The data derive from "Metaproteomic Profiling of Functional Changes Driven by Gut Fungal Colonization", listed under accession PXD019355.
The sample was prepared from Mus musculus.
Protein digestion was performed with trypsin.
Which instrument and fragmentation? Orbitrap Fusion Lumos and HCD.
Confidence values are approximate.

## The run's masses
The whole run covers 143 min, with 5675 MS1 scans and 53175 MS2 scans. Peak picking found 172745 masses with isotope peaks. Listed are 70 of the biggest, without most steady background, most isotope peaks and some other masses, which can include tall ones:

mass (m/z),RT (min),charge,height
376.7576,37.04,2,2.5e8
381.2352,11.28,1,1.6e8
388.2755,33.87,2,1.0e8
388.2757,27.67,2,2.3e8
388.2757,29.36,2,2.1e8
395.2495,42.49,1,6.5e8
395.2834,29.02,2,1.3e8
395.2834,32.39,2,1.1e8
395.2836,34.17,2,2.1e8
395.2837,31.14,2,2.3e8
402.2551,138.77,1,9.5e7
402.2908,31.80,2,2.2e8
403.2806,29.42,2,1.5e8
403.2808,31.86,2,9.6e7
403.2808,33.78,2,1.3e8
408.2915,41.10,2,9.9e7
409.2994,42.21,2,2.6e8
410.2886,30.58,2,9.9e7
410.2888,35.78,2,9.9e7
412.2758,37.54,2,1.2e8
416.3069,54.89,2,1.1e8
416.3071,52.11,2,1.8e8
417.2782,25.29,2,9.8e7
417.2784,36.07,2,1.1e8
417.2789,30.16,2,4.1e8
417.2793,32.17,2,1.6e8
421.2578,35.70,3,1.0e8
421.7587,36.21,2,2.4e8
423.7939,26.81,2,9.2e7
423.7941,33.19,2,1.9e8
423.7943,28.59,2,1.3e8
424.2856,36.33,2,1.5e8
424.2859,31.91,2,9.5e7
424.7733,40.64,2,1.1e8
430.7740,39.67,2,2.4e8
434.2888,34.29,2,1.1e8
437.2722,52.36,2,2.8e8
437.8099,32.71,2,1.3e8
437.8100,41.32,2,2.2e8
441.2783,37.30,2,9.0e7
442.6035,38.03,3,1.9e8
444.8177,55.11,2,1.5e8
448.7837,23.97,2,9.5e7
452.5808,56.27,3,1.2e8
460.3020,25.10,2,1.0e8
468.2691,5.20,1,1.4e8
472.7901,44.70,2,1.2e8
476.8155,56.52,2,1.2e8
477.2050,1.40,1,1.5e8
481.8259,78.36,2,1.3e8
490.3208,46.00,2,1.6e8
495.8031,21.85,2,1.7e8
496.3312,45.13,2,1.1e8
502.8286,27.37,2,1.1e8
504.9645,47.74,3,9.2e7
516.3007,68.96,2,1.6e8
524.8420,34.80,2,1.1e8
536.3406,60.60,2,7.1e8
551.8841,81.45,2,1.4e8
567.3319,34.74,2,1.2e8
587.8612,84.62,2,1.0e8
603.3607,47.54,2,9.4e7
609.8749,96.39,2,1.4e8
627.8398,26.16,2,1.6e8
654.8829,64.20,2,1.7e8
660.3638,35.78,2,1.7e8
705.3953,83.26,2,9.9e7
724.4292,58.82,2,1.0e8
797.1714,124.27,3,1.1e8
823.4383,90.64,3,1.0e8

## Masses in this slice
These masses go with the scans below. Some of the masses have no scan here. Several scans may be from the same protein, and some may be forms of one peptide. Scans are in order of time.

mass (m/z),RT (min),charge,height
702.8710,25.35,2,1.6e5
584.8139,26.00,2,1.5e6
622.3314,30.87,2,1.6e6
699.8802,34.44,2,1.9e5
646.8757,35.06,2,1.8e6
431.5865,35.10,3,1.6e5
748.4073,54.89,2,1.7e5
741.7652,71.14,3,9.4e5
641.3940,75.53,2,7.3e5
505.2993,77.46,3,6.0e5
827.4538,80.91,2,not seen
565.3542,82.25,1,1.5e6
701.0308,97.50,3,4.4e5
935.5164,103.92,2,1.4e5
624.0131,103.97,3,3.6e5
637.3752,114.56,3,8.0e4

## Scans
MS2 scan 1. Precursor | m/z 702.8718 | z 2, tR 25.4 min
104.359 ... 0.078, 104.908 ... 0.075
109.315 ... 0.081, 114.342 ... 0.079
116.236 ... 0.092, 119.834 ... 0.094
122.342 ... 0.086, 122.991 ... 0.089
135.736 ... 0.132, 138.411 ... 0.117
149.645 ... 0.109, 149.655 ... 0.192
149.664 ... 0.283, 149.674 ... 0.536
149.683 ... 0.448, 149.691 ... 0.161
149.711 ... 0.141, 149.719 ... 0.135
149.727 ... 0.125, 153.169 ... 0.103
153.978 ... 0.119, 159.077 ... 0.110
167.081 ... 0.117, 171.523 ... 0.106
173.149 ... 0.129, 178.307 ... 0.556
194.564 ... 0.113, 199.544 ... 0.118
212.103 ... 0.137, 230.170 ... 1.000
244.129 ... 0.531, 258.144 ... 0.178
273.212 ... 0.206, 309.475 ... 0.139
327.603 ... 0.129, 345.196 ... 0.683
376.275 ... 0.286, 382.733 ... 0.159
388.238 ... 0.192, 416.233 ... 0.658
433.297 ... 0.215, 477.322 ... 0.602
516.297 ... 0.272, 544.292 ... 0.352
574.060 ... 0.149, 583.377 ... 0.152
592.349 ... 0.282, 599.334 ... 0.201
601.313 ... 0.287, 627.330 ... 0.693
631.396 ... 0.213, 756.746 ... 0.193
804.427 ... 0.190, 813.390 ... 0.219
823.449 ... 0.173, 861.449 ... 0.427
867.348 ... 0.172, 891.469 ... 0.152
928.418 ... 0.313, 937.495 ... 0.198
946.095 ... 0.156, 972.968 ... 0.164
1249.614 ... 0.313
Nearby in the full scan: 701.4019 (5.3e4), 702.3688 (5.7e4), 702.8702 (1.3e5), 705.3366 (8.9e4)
Ion assignments: y1+ = 376.275, y2+ = 477.322, y3+ = 592.349, y5+ = 804.427, y6+ = 861.449, b1+ = 345.196, b2+ = 416.233, b3+ = 544.292, b4+ = 601.313, b6+ = 813.390, b7+ = 928.418, a2+ = 388.238, a3+ = 516.297, intact tag = 230.170
Best match: [TMT6plex]-DAQGPDDTK[TMT6plex]
Certainty: 99%

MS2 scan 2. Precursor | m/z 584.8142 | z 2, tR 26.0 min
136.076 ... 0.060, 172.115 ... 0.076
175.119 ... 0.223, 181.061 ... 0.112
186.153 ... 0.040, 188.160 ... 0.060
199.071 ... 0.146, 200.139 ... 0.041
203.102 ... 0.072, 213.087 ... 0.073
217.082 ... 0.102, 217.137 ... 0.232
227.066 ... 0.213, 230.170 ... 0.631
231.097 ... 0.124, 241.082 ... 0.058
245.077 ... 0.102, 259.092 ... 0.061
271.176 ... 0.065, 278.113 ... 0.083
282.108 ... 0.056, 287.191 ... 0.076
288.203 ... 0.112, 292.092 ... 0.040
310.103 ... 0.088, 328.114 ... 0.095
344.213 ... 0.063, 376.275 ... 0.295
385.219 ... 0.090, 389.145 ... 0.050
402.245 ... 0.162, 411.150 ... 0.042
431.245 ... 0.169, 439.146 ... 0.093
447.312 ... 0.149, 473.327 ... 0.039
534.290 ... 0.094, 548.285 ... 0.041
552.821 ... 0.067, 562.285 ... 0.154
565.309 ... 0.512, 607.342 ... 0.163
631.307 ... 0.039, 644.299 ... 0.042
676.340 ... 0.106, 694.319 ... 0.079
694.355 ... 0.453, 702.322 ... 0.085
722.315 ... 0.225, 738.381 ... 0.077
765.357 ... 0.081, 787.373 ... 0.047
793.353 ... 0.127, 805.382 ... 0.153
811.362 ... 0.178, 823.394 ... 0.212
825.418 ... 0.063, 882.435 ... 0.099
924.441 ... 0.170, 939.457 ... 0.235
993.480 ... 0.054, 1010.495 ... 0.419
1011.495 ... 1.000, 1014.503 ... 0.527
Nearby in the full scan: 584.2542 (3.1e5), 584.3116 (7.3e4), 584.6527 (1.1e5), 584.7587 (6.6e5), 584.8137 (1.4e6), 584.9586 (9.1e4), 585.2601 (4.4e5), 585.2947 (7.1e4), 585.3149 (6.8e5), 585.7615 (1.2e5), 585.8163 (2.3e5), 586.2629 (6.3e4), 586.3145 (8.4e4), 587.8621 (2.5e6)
Ion assignments: y1+ = 376.275, y2+ = 447.312, y3+ = 607.342, y4+ = 738.381, y5+ = 825.418, y6+ = 882.435, b1+ = 287.191, b2+ = 344.213, b3+ = 431.245, b4+ = 562.285, b5+ = 722.315, b6+ = 793.353, a4+ = 534.290, a5+ = 694.319, a6+ = 765.357, intact tag = 230.170
Best match: [TMT6plex]-GGSMC[Carbamidomethyl]AK[TMT6plex]
Certainty: 99%

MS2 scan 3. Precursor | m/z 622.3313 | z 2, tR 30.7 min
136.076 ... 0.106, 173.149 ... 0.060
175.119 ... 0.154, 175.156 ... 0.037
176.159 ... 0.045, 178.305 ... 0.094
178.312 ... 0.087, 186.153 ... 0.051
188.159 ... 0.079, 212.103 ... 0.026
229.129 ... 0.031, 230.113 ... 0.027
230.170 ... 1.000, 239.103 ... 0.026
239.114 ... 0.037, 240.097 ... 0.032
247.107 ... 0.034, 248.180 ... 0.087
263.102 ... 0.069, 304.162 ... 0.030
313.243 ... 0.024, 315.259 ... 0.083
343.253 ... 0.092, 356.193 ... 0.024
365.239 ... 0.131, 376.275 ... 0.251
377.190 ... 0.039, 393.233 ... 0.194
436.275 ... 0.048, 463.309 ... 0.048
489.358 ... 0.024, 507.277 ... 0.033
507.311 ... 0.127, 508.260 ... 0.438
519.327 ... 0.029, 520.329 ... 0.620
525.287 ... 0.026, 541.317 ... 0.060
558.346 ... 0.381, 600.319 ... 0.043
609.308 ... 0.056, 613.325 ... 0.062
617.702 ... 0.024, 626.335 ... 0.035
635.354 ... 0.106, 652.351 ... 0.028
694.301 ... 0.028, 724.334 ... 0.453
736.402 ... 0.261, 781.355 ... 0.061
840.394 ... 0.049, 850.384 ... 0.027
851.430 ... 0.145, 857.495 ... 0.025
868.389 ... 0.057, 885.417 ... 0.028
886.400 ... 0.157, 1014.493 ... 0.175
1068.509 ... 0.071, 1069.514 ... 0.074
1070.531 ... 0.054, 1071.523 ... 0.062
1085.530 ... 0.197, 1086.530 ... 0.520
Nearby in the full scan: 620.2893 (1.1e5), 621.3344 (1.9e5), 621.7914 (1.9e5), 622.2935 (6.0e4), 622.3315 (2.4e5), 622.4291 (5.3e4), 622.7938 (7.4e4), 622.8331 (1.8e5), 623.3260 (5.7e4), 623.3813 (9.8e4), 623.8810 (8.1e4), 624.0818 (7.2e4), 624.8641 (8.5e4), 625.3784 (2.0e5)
Ion assignments: y1+ = 376.275, y2+ = 463.309, y3+ = 520.329, y4+ = 635.354, y5+ = 736.402, y6+ = 851.430, b1+ = 393.233, b2+ = 508.260, b3+ = 609.308, b4+ = 724.334, b5+ = 781.355, b6+ = 868.389, b6-H2O+ = 850.384, a1+ = 365.239, a6+ = 840.394, prec-H2O++ = 613.325, immonium Y = 136.076, intact tag = 230.170
Best match: [TMT6plex]-YDTDGSK[TMT6plex]
Certainty: 99%

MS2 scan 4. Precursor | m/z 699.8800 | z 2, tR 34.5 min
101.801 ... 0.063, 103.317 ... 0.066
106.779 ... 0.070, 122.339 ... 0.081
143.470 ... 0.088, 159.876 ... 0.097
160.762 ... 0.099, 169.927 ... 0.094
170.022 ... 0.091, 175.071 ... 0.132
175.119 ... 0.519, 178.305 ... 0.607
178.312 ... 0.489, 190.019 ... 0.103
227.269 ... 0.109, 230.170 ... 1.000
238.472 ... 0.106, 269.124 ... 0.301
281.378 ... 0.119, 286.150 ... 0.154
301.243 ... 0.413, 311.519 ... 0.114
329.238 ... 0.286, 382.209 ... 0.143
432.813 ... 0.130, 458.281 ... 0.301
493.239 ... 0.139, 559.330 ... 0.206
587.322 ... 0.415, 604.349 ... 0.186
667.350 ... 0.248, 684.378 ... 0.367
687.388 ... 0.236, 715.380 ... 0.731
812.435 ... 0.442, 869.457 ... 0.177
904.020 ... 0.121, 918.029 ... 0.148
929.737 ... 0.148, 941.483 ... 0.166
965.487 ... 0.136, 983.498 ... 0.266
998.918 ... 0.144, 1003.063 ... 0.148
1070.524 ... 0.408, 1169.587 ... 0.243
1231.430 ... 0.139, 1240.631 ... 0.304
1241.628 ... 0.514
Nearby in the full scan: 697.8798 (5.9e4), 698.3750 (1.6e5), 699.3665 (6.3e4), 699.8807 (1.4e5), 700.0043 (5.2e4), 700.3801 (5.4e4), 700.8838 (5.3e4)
Ion assignments: y1+ = 175.119, y6+ = 684.378, y8+ = 941.483, y9+ = 1070.524, b1+ = 329.238, b2+ = 458.281, b3+ = 587.322, b4+ = 715.380, b5+ = 812.435, b6+ = 869.457, b7+ = 983.498, y2-NH3+ = 286.150, y6-NH3+ = 667.350, b7-H2O+ = 965.487, a1+ = 301.243, a3+ = 559.330, a4+ = 687.388, int PGN = 269.124, int PGNL = 382.209, intact tag = 230.170
Best match: [TMT6plex]-VEEQPGNLQR
Certainty: 99%

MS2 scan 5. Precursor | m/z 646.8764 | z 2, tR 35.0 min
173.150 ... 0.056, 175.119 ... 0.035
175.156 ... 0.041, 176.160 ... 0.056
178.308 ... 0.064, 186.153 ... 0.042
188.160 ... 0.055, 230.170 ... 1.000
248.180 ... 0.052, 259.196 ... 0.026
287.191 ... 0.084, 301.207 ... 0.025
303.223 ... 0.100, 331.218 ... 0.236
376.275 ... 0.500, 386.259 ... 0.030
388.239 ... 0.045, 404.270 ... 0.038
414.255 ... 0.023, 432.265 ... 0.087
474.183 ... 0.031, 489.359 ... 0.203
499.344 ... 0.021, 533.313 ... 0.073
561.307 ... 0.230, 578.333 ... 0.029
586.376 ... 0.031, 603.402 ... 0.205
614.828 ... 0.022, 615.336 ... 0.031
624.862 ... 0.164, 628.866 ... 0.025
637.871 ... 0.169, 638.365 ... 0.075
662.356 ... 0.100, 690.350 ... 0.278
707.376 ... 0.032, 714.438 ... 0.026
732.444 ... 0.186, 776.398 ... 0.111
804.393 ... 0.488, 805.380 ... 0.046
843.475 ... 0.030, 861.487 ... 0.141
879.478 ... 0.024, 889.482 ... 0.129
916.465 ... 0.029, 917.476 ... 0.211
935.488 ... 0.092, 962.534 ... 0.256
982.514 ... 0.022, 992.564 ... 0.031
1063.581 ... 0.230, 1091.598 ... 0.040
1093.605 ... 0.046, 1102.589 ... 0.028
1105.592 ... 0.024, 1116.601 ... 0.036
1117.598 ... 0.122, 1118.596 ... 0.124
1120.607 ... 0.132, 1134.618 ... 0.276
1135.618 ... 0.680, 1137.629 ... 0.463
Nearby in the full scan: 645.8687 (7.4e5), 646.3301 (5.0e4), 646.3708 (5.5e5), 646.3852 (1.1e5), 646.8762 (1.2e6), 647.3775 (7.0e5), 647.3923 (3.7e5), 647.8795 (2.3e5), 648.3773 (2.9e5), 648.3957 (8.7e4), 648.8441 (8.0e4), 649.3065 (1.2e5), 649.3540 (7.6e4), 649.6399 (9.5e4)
Ion assignments: y1+ = 376.275, y2+ = 489.359, y3+ = 603.402, y4+ = 732.444, y5+ = 861.487, y6+ = 962.534, b1+ = 331.218, b2+ = 432.265, b3+ = 561.307, b4+ = 690.350, b5+ = 804.393, b6+ = 917.476, y3-NH3+ = 586.376, y4-H2O+ = 714.438, y5-H2O+ = 843.475, b2-H2O+ = 414.255, a1+ = 303.223, a2+ = 404.270, a3+ = 533.313, a4+ = 662.356, a5+ = 776.398, a6+ = 889.482, prec-H2O++ = 637.871, prec-NH3++ = 638.365, int TEEN = 474.183, intact tag = 230.170
Best match: [TMT6plex]-TTEENIK[TMT6plex]
Certainty: 99%

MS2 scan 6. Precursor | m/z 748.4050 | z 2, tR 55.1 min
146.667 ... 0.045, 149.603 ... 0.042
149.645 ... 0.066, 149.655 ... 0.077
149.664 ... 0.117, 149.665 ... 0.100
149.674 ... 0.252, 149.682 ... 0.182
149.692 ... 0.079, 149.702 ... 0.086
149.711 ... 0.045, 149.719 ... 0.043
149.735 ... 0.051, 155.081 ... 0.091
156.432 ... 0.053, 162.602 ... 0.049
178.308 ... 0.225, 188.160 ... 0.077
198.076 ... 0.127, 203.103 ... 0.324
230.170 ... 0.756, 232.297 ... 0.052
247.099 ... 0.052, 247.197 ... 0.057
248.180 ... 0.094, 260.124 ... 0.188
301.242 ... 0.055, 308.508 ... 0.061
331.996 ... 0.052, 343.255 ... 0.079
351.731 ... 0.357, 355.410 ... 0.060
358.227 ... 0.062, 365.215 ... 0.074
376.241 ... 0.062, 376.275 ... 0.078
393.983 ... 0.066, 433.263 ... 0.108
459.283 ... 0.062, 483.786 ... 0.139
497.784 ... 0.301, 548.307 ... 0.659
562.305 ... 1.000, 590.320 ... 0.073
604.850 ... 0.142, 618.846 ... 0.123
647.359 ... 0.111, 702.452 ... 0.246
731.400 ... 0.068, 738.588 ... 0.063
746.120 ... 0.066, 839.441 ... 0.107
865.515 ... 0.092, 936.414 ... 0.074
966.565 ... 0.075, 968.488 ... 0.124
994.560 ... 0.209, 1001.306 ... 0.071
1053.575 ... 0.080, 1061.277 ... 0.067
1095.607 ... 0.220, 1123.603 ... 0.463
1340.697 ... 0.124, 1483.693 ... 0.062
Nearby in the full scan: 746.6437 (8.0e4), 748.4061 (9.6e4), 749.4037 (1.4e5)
Ion assignments: y2+ = 203.103, y3+ = 260.124, b2+ = 702.452, b3+ = 865.515, b4+ = 994.560, b4++ = 497.784, b5+ = 1123.603, b5++ = 562.305, b6++ = 618.846, b7++ = 647.359, a4+ = 966.565, a5+ = 1095.607, intact tag = 230.170
Best match: [TMT6plex]-K[TMT6plex]DYEEIGPS
Certainty: 99%

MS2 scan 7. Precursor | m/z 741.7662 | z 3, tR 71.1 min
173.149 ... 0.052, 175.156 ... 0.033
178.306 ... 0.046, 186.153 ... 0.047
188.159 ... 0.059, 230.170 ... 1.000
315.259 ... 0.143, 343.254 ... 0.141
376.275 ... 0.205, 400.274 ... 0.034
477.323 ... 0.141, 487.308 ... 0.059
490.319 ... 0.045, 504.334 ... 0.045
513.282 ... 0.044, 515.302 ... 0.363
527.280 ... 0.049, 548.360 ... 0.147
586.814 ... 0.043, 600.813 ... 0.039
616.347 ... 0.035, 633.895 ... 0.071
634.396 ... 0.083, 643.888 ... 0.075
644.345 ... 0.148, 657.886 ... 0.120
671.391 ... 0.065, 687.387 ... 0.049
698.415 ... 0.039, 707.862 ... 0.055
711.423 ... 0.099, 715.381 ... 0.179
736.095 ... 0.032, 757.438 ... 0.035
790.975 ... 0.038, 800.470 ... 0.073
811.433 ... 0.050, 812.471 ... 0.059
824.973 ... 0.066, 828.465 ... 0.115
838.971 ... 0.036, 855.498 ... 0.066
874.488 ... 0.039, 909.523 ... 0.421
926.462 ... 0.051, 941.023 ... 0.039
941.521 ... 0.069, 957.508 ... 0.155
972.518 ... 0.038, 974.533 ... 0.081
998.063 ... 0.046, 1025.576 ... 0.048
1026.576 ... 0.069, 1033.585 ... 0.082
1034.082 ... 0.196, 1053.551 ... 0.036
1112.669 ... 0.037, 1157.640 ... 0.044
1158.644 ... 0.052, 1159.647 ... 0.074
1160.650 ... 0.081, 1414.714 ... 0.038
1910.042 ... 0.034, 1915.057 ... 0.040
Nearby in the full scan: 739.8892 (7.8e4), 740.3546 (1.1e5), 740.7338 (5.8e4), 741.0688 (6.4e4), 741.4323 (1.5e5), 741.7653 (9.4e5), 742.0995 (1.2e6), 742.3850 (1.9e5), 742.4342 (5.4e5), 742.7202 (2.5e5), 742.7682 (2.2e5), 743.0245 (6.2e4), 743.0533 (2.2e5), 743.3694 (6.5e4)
Ion assignments: y1+ = 376.275, y2+ = 477.323, y3+ = 548.360, y4+ = 711.423, y5+ = 812.471, y6+ = 909.523, y7++ = 633.895, y8++ = 698.415, y13++ = 941.023, b1+ = 343.254, b2+ = 400.274, b3+ = 515.302, b4+ = 644.345, b5+ = 715.381, b6+ = 828.465, b7+ = 957.508, b8++ = 657.886, a1+ = 315.259, a3+ = 487.308, a4+ = 616.347, a5+ = 687.387, a6+ = 800.470, prec-NH3+++ = 736.095, intact tag = 230.170, y7++ isotope = 634.396, y13++ isotope = 941.521
Best match: [TMT6plex]-IGDEAIEK[TMT6plex]PTYATK[TMT6plex]
Certainty: 99%

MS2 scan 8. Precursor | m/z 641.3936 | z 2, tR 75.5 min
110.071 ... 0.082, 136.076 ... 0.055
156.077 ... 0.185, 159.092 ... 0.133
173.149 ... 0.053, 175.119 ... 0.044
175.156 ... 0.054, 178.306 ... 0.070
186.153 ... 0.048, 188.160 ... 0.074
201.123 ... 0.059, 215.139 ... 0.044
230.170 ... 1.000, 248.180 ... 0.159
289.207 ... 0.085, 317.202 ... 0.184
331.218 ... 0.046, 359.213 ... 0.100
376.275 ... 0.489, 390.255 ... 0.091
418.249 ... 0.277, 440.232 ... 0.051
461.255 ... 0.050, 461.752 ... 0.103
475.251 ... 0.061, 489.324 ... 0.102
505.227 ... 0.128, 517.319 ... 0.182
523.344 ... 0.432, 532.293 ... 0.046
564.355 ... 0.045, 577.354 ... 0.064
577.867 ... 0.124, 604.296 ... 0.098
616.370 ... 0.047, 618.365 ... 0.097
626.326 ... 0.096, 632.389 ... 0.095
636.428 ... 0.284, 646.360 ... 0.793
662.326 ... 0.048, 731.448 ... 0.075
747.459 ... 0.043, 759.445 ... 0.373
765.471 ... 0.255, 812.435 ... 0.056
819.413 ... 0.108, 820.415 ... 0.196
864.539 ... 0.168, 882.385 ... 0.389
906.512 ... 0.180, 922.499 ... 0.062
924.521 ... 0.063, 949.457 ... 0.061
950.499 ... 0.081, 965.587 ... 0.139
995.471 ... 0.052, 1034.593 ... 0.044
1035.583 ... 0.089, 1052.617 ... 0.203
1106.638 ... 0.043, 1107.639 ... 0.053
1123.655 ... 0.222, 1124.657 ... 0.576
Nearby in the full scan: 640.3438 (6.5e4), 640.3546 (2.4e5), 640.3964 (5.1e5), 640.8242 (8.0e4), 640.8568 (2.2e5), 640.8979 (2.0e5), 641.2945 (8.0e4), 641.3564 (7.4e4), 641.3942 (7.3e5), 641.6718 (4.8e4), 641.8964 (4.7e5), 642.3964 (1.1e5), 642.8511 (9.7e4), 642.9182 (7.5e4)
Ion assignments: y1+ = 376.275, y2+ = 523.344, y3+ = 636.428, y4+ = 765.471, y5+ = 864.539, y6+ = 965.587, b1+ = 317.202, b2+ = 418.249, b3+ = 517.319, b4+ = 646.360, b5+ = 759.445, b6+ = 906.512, y4-H2O+ = 747.459, a1+ = 289.207, a2+ = 390.255, a3+ = 489.324, a4+ = 618.365, a5+ = 731.448, prec-H2O++ = 632.389, int TV = 201.123, intact tag = 230.170
Best match: [TMT6plex]-STVEIFK[TMT6plex]
Certainty: 99%

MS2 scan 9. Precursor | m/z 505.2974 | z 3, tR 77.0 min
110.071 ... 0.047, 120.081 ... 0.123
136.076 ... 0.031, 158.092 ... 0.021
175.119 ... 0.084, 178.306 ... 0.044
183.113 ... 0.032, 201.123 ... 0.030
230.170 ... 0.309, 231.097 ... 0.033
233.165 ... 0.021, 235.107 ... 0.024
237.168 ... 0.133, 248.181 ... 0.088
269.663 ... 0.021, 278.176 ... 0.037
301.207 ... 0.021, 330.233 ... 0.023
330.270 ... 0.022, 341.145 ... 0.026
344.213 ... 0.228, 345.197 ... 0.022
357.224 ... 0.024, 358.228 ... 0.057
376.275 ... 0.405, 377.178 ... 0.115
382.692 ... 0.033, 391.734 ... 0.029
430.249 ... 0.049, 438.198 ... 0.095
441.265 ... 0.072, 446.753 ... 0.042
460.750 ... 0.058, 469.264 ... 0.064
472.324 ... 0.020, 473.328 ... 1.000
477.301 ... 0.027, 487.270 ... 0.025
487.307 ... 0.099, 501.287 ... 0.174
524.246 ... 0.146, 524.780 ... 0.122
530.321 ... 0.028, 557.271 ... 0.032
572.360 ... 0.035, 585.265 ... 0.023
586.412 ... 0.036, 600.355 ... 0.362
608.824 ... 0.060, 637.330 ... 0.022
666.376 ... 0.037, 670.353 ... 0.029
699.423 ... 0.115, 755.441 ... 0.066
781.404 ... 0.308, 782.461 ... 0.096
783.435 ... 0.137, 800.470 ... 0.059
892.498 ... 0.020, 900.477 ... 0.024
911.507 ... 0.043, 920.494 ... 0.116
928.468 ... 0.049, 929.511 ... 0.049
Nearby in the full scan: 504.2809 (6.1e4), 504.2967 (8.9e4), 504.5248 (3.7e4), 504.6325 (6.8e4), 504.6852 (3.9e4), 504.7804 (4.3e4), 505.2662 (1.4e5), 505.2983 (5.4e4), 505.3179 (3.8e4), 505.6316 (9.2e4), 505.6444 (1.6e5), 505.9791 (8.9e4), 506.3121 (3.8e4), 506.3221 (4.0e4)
Ion assignments: y1+ = 376.275, y2+ = 473.328, y2++ = 237.168, y3+ = 586.412, b1+ = 344.213, b2+ = 441.265, b4+ = 666.376, b5+ = 781.404, b6+ = 928.468, a6+ = 900.477, int PQD = 341.145, int PPQD = 438.198, int PPQDF = 585.265, immonium F = 120.081, intact tag = 230.170
Best match: [TMT6plex]-NPPQDFLPK[TMT6plex]
Certainty: 99%

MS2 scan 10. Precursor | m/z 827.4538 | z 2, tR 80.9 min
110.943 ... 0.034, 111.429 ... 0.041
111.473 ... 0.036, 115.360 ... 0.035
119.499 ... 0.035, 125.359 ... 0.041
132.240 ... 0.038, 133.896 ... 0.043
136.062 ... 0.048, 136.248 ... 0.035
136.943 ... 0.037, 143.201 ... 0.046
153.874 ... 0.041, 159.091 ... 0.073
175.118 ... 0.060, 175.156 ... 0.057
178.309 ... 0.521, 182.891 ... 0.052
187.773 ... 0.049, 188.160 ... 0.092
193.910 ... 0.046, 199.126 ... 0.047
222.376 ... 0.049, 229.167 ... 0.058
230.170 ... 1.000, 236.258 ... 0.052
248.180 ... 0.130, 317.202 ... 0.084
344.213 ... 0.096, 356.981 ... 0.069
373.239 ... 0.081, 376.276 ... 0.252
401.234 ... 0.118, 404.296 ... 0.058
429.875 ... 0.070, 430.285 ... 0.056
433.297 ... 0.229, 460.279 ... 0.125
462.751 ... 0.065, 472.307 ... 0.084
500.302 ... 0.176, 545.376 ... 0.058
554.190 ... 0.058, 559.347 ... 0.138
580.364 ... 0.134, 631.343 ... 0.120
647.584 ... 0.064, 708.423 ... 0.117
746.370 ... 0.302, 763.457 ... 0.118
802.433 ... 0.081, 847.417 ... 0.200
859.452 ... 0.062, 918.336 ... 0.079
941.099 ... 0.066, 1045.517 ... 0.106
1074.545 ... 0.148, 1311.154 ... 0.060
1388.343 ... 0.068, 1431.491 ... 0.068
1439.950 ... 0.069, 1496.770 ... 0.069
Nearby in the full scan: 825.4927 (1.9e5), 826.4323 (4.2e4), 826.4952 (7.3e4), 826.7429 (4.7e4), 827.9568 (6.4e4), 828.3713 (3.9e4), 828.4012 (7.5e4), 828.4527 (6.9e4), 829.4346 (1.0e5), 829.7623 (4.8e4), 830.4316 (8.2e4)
Ion assignments: y1+ = 376.276, y2+ = 433.297, y3+ = 580.364, y4+ = 708.423, b1+ = 344.213, b2+ = 401.234, b3+ = 500.302, b4+ = 631.343, b5+ = 746.370, b6+ = 847.417, b8+ = 1074.545, a2+ = 373.239, a3+ = 472.307, intact tag = 230.170
Best match: [TMT6plex]-NGVMDTVQFGK[TMT6plex]
Certainty: 99%

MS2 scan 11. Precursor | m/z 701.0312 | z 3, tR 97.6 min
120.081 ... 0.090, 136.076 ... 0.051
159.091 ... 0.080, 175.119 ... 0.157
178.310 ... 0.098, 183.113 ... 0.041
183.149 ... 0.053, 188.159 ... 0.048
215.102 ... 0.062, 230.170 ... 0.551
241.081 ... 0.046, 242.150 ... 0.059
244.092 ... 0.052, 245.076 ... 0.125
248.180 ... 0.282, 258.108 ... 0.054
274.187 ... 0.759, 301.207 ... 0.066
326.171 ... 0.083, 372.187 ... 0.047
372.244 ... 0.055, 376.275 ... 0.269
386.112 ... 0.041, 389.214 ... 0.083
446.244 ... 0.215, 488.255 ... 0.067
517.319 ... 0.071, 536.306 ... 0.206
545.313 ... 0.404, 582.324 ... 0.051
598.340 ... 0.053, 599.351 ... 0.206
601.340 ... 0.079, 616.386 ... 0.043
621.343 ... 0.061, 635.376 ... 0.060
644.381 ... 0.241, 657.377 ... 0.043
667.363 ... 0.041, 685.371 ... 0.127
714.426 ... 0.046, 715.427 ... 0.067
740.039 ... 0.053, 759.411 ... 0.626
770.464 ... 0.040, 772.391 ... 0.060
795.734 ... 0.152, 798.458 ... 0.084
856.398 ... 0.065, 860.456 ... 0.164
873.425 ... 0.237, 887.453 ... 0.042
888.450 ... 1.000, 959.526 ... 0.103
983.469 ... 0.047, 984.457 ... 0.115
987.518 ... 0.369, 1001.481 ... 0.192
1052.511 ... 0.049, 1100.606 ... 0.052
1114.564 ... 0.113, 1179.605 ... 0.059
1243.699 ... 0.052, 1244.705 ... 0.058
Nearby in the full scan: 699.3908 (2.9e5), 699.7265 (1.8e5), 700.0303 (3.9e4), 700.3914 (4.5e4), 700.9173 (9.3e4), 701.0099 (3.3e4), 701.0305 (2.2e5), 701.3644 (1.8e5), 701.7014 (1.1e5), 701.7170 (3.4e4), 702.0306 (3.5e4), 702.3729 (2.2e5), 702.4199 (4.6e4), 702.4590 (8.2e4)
Ion assignments: y1+ = 175.119, y2+ = 274.187, y3+ = 389.214, y5+ = 599.351, y7+ = 873.425, y8+ = 1001.481, y9+ = 1114.564, b2+ = 446.244, b3+ = 545.313, b4+ = 644.381, b5+ = 759.411, b6+ = 888.450, b7+ = 987.518, b8+ = 1100.606, y3-NH3+ = 372.187, y5-NH3+ = 582.324, y7-NH3+ = 856.398, y8-H2O+ = 983.469, y8-NH3+ = 984.457, a3+ = 517.319, a4+ = 616.386, a6+ = 860.456, a7+ = 959.526, int VD = 215.102, int IQ = 242.150, int DE = 245.076, int PID = 326.171, intact tag = 230.170
Best match: [TMT6plex]-SEVVDEVIQNC[Carbamidomethyl]PIDVR
Certainty: 99%

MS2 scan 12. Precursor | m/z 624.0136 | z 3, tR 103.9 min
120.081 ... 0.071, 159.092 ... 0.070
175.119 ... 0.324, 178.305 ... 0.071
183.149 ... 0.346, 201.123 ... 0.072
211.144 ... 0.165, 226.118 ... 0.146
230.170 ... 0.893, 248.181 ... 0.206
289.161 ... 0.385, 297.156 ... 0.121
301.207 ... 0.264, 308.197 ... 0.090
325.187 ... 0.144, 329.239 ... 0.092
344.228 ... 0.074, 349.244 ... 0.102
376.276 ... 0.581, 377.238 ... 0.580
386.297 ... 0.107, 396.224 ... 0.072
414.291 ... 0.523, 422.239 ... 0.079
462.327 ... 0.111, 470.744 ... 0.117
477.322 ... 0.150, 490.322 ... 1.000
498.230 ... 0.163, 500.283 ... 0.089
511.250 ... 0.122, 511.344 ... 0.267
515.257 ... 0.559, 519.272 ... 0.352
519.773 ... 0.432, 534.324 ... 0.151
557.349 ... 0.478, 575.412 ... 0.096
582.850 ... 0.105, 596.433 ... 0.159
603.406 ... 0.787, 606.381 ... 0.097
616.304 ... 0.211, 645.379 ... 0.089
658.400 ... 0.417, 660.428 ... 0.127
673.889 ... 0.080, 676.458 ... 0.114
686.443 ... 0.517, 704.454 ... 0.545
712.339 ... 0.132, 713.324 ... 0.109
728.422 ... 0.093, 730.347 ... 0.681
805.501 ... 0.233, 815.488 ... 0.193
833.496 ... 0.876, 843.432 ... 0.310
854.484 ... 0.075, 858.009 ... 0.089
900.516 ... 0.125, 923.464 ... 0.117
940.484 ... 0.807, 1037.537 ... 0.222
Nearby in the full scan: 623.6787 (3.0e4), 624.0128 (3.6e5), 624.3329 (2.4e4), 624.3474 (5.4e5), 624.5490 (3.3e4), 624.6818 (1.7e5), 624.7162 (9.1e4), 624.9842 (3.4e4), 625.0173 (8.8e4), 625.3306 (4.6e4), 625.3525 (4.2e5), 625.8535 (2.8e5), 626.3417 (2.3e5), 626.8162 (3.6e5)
Ion assignments: y1+ = 175.119, y2+ = 289.161, y4+ = 515.257, y5+ = 616.304, y6+ = 730.347, y7+ = 843.432, y8+ = 940.484, y8++ = 470.744, y9+ = 1037.537, y9++ = 519.272, b1+ = 377.238, b2+ = 490.322, b3+ = 603.406, b4+ = 704.454, b5+ = 833.496, y4-NH3+ = 498.230, y6-H2O+ = 712.339, y6-NH3+ = 713.324, y8-NH3+ = 923.464, b4-H2O+ = 686.443, b5-H2O+ = 815.488, a1+ = 349.244, a2+ = 462.327, a3+ = 575.412, a4+ = 676.458, a5+ = 805.501, int PL-CO = 183.149, int PL = 211.144, int PPL = 308.197, int PLN = 325.187, int PPLN = 422.239, immonium F = 120.081, intact tag = 230.170, y9++ isotope = 519.773
Best match: [TMT6plex]-FLLTEPPLNTPENR
Certainty: 99%

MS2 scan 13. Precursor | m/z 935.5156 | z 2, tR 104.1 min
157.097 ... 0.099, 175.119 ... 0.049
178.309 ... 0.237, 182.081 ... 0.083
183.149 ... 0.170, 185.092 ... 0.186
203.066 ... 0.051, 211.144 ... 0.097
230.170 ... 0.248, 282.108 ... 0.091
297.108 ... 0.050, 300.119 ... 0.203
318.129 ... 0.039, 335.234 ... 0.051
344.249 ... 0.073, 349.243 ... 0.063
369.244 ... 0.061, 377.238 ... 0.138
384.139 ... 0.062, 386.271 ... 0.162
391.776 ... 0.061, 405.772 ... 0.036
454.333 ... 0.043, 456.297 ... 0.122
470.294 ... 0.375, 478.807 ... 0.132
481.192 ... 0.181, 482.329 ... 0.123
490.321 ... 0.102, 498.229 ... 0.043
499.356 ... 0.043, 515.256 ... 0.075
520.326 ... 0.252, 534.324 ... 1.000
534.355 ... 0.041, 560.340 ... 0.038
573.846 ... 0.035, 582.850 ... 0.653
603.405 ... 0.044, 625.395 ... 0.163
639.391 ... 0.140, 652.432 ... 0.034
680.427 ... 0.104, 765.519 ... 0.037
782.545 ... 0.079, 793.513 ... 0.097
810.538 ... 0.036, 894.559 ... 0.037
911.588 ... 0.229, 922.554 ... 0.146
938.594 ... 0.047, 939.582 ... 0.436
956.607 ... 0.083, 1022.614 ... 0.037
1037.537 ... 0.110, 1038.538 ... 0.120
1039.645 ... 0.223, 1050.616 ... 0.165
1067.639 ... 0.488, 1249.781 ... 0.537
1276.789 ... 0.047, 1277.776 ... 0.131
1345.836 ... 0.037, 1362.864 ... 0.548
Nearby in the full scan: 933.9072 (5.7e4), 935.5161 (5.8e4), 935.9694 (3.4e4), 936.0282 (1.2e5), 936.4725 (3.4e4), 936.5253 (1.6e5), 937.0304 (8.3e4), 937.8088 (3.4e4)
The same neutral mass as scan 12, at another charge and at about the same time. Shared peaks include scan 12's b1+, b2+, b3+, y1+, y4+ and y9+.
Ion assignments: y1+ = 175.119, y4+ = 515.256, y9+ = 1037.537, b1+ = 377.238, b2+ = 490.321, b3+ = 603.405, y4-NH3+ = 498.229, a1+ = 349.243, intact tag = 230.170, y9+ isotope = 1038.538
Best match: [TMT6plex]-FLLTEPPLNTPENR
Certainty: 55%
Other candidates: none of these - 45%

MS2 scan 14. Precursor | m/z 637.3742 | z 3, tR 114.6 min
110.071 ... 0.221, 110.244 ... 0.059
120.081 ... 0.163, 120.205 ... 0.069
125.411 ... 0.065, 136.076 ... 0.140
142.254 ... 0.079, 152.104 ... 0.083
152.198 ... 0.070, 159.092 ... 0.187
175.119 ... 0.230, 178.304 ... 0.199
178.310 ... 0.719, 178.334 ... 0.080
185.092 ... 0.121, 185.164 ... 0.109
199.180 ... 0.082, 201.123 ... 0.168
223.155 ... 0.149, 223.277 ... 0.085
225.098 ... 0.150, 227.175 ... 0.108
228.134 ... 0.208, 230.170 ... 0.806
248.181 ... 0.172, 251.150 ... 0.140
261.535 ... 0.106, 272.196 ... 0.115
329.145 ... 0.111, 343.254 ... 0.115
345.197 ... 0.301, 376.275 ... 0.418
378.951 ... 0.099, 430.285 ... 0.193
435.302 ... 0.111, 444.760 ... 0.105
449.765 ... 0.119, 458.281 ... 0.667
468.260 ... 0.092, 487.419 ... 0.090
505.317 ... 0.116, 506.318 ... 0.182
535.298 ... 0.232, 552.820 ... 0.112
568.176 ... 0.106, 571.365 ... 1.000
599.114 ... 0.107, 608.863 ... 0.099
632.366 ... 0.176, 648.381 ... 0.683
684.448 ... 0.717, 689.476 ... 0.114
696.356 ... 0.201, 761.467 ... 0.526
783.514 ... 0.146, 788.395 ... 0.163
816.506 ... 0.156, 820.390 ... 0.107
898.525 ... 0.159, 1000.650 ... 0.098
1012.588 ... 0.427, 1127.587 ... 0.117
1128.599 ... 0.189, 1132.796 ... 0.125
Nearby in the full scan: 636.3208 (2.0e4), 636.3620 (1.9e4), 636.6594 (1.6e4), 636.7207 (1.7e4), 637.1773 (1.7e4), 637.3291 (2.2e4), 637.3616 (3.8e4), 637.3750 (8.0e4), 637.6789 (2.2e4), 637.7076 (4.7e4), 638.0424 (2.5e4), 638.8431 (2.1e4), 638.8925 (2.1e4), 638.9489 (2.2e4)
Ion assignments: y1+ = 175.119, y4+ = 535.298, y5+ = 648.381, y6+ = 761.467, y7+ = 898.525, y7++ = 449.765, y9+ = 1127.587, b1+ = 345.197, b2+ = 458.281, b3+ = 571.365, b4+ = 684.448, b5+ = 783.514, b7+ = 1012.588, a2+ = 430.285, int IL-CO = 199.180, int HL-CO = 223.155, int IL = 227.175, int LN = 228.134, int HL = 251.150, int VND = 329.145, immonium H = 110.071, immonium F = 120.081, intact tag = 230.170
Best match: [TMT6plex]-DILLVNDHLLNFVR
Certainty: 99%

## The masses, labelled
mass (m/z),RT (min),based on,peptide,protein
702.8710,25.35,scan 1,[TMT6plex]-DAQGPDDTK[TMT6plex],Pds5b
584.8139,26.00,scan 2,[TMT6plex]-GGSMC[Carbamidomethyl]AK[TMT6plex],Rpl34
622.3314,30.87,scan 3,[TMT6plex]-YDTDGSK[TMT6plex],Actr3
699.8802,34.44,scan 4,[TMT6plex]-VEEQPGNLQR,Apool
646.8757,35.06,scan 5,[TMT6plex]-TTEENIK[TMT6plex],St13
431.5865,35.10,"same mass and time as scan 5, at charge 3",[TMT6plex]-TTEENIK[TMT6plex],St13
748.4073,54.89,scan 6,[TMT6plex]-K[TMT6plex]DYEEIGPS,Actr3
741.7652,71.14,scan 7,[TMT6plex]-IGDEAIEK[TMT6plex]PTYATK[TMT6plex],Actr3
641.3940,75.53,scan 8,[TMT6plex]-STVEIFK[TMT6plex],Pon2 (or a close relative)
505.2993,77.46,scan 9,[TMT6plex]-NPPQDFLPK[TMT6plex],Apool
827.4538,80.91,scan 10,[TMT6plex]-NGVMDTVQFGK[TMT6plex],Apool
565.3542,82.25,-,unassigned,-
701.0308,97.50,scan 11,[TMT6plex]-SEVVDEVIQNC[Carbamidomethyl]PIDVR,Actr3
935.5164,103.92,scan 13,[TMT6plex]-FLLTEPPLNTPENR (uncertain),"Actr3, if the peptide is right"
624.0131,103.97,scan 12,[TMT6plex]-FLLTEPPLNTPENR,Actr3
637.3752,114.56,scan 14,[TMT6plex]-DILLVNDHLLNFVR,Pds5b

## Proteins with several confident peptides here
- Scans 1 and 14: 2 peptides of Sister chromatid cohesion protein PDS5 homolog B (Pds5b, Q4VA53). These scans cover residues 381-394 and 1052-1060 of its 1446 residues.
- Scans 3, 6, 7, 11 and 12: 5 peptides of Actin-related protein 3 (Actr3, Q99JY9). These scans cover residues 62-75, 110-123, 245-251, 297-312 and 398-406 of its 418 residues. Scan 13 may belong here too.
- Scans 4, 9 and 10: 3 peptides of MICOS complex subunit Mic27 (Apool, Q78IK4). These scans cover residues 54-63, 88-98 and 106-114 of its 265 residues.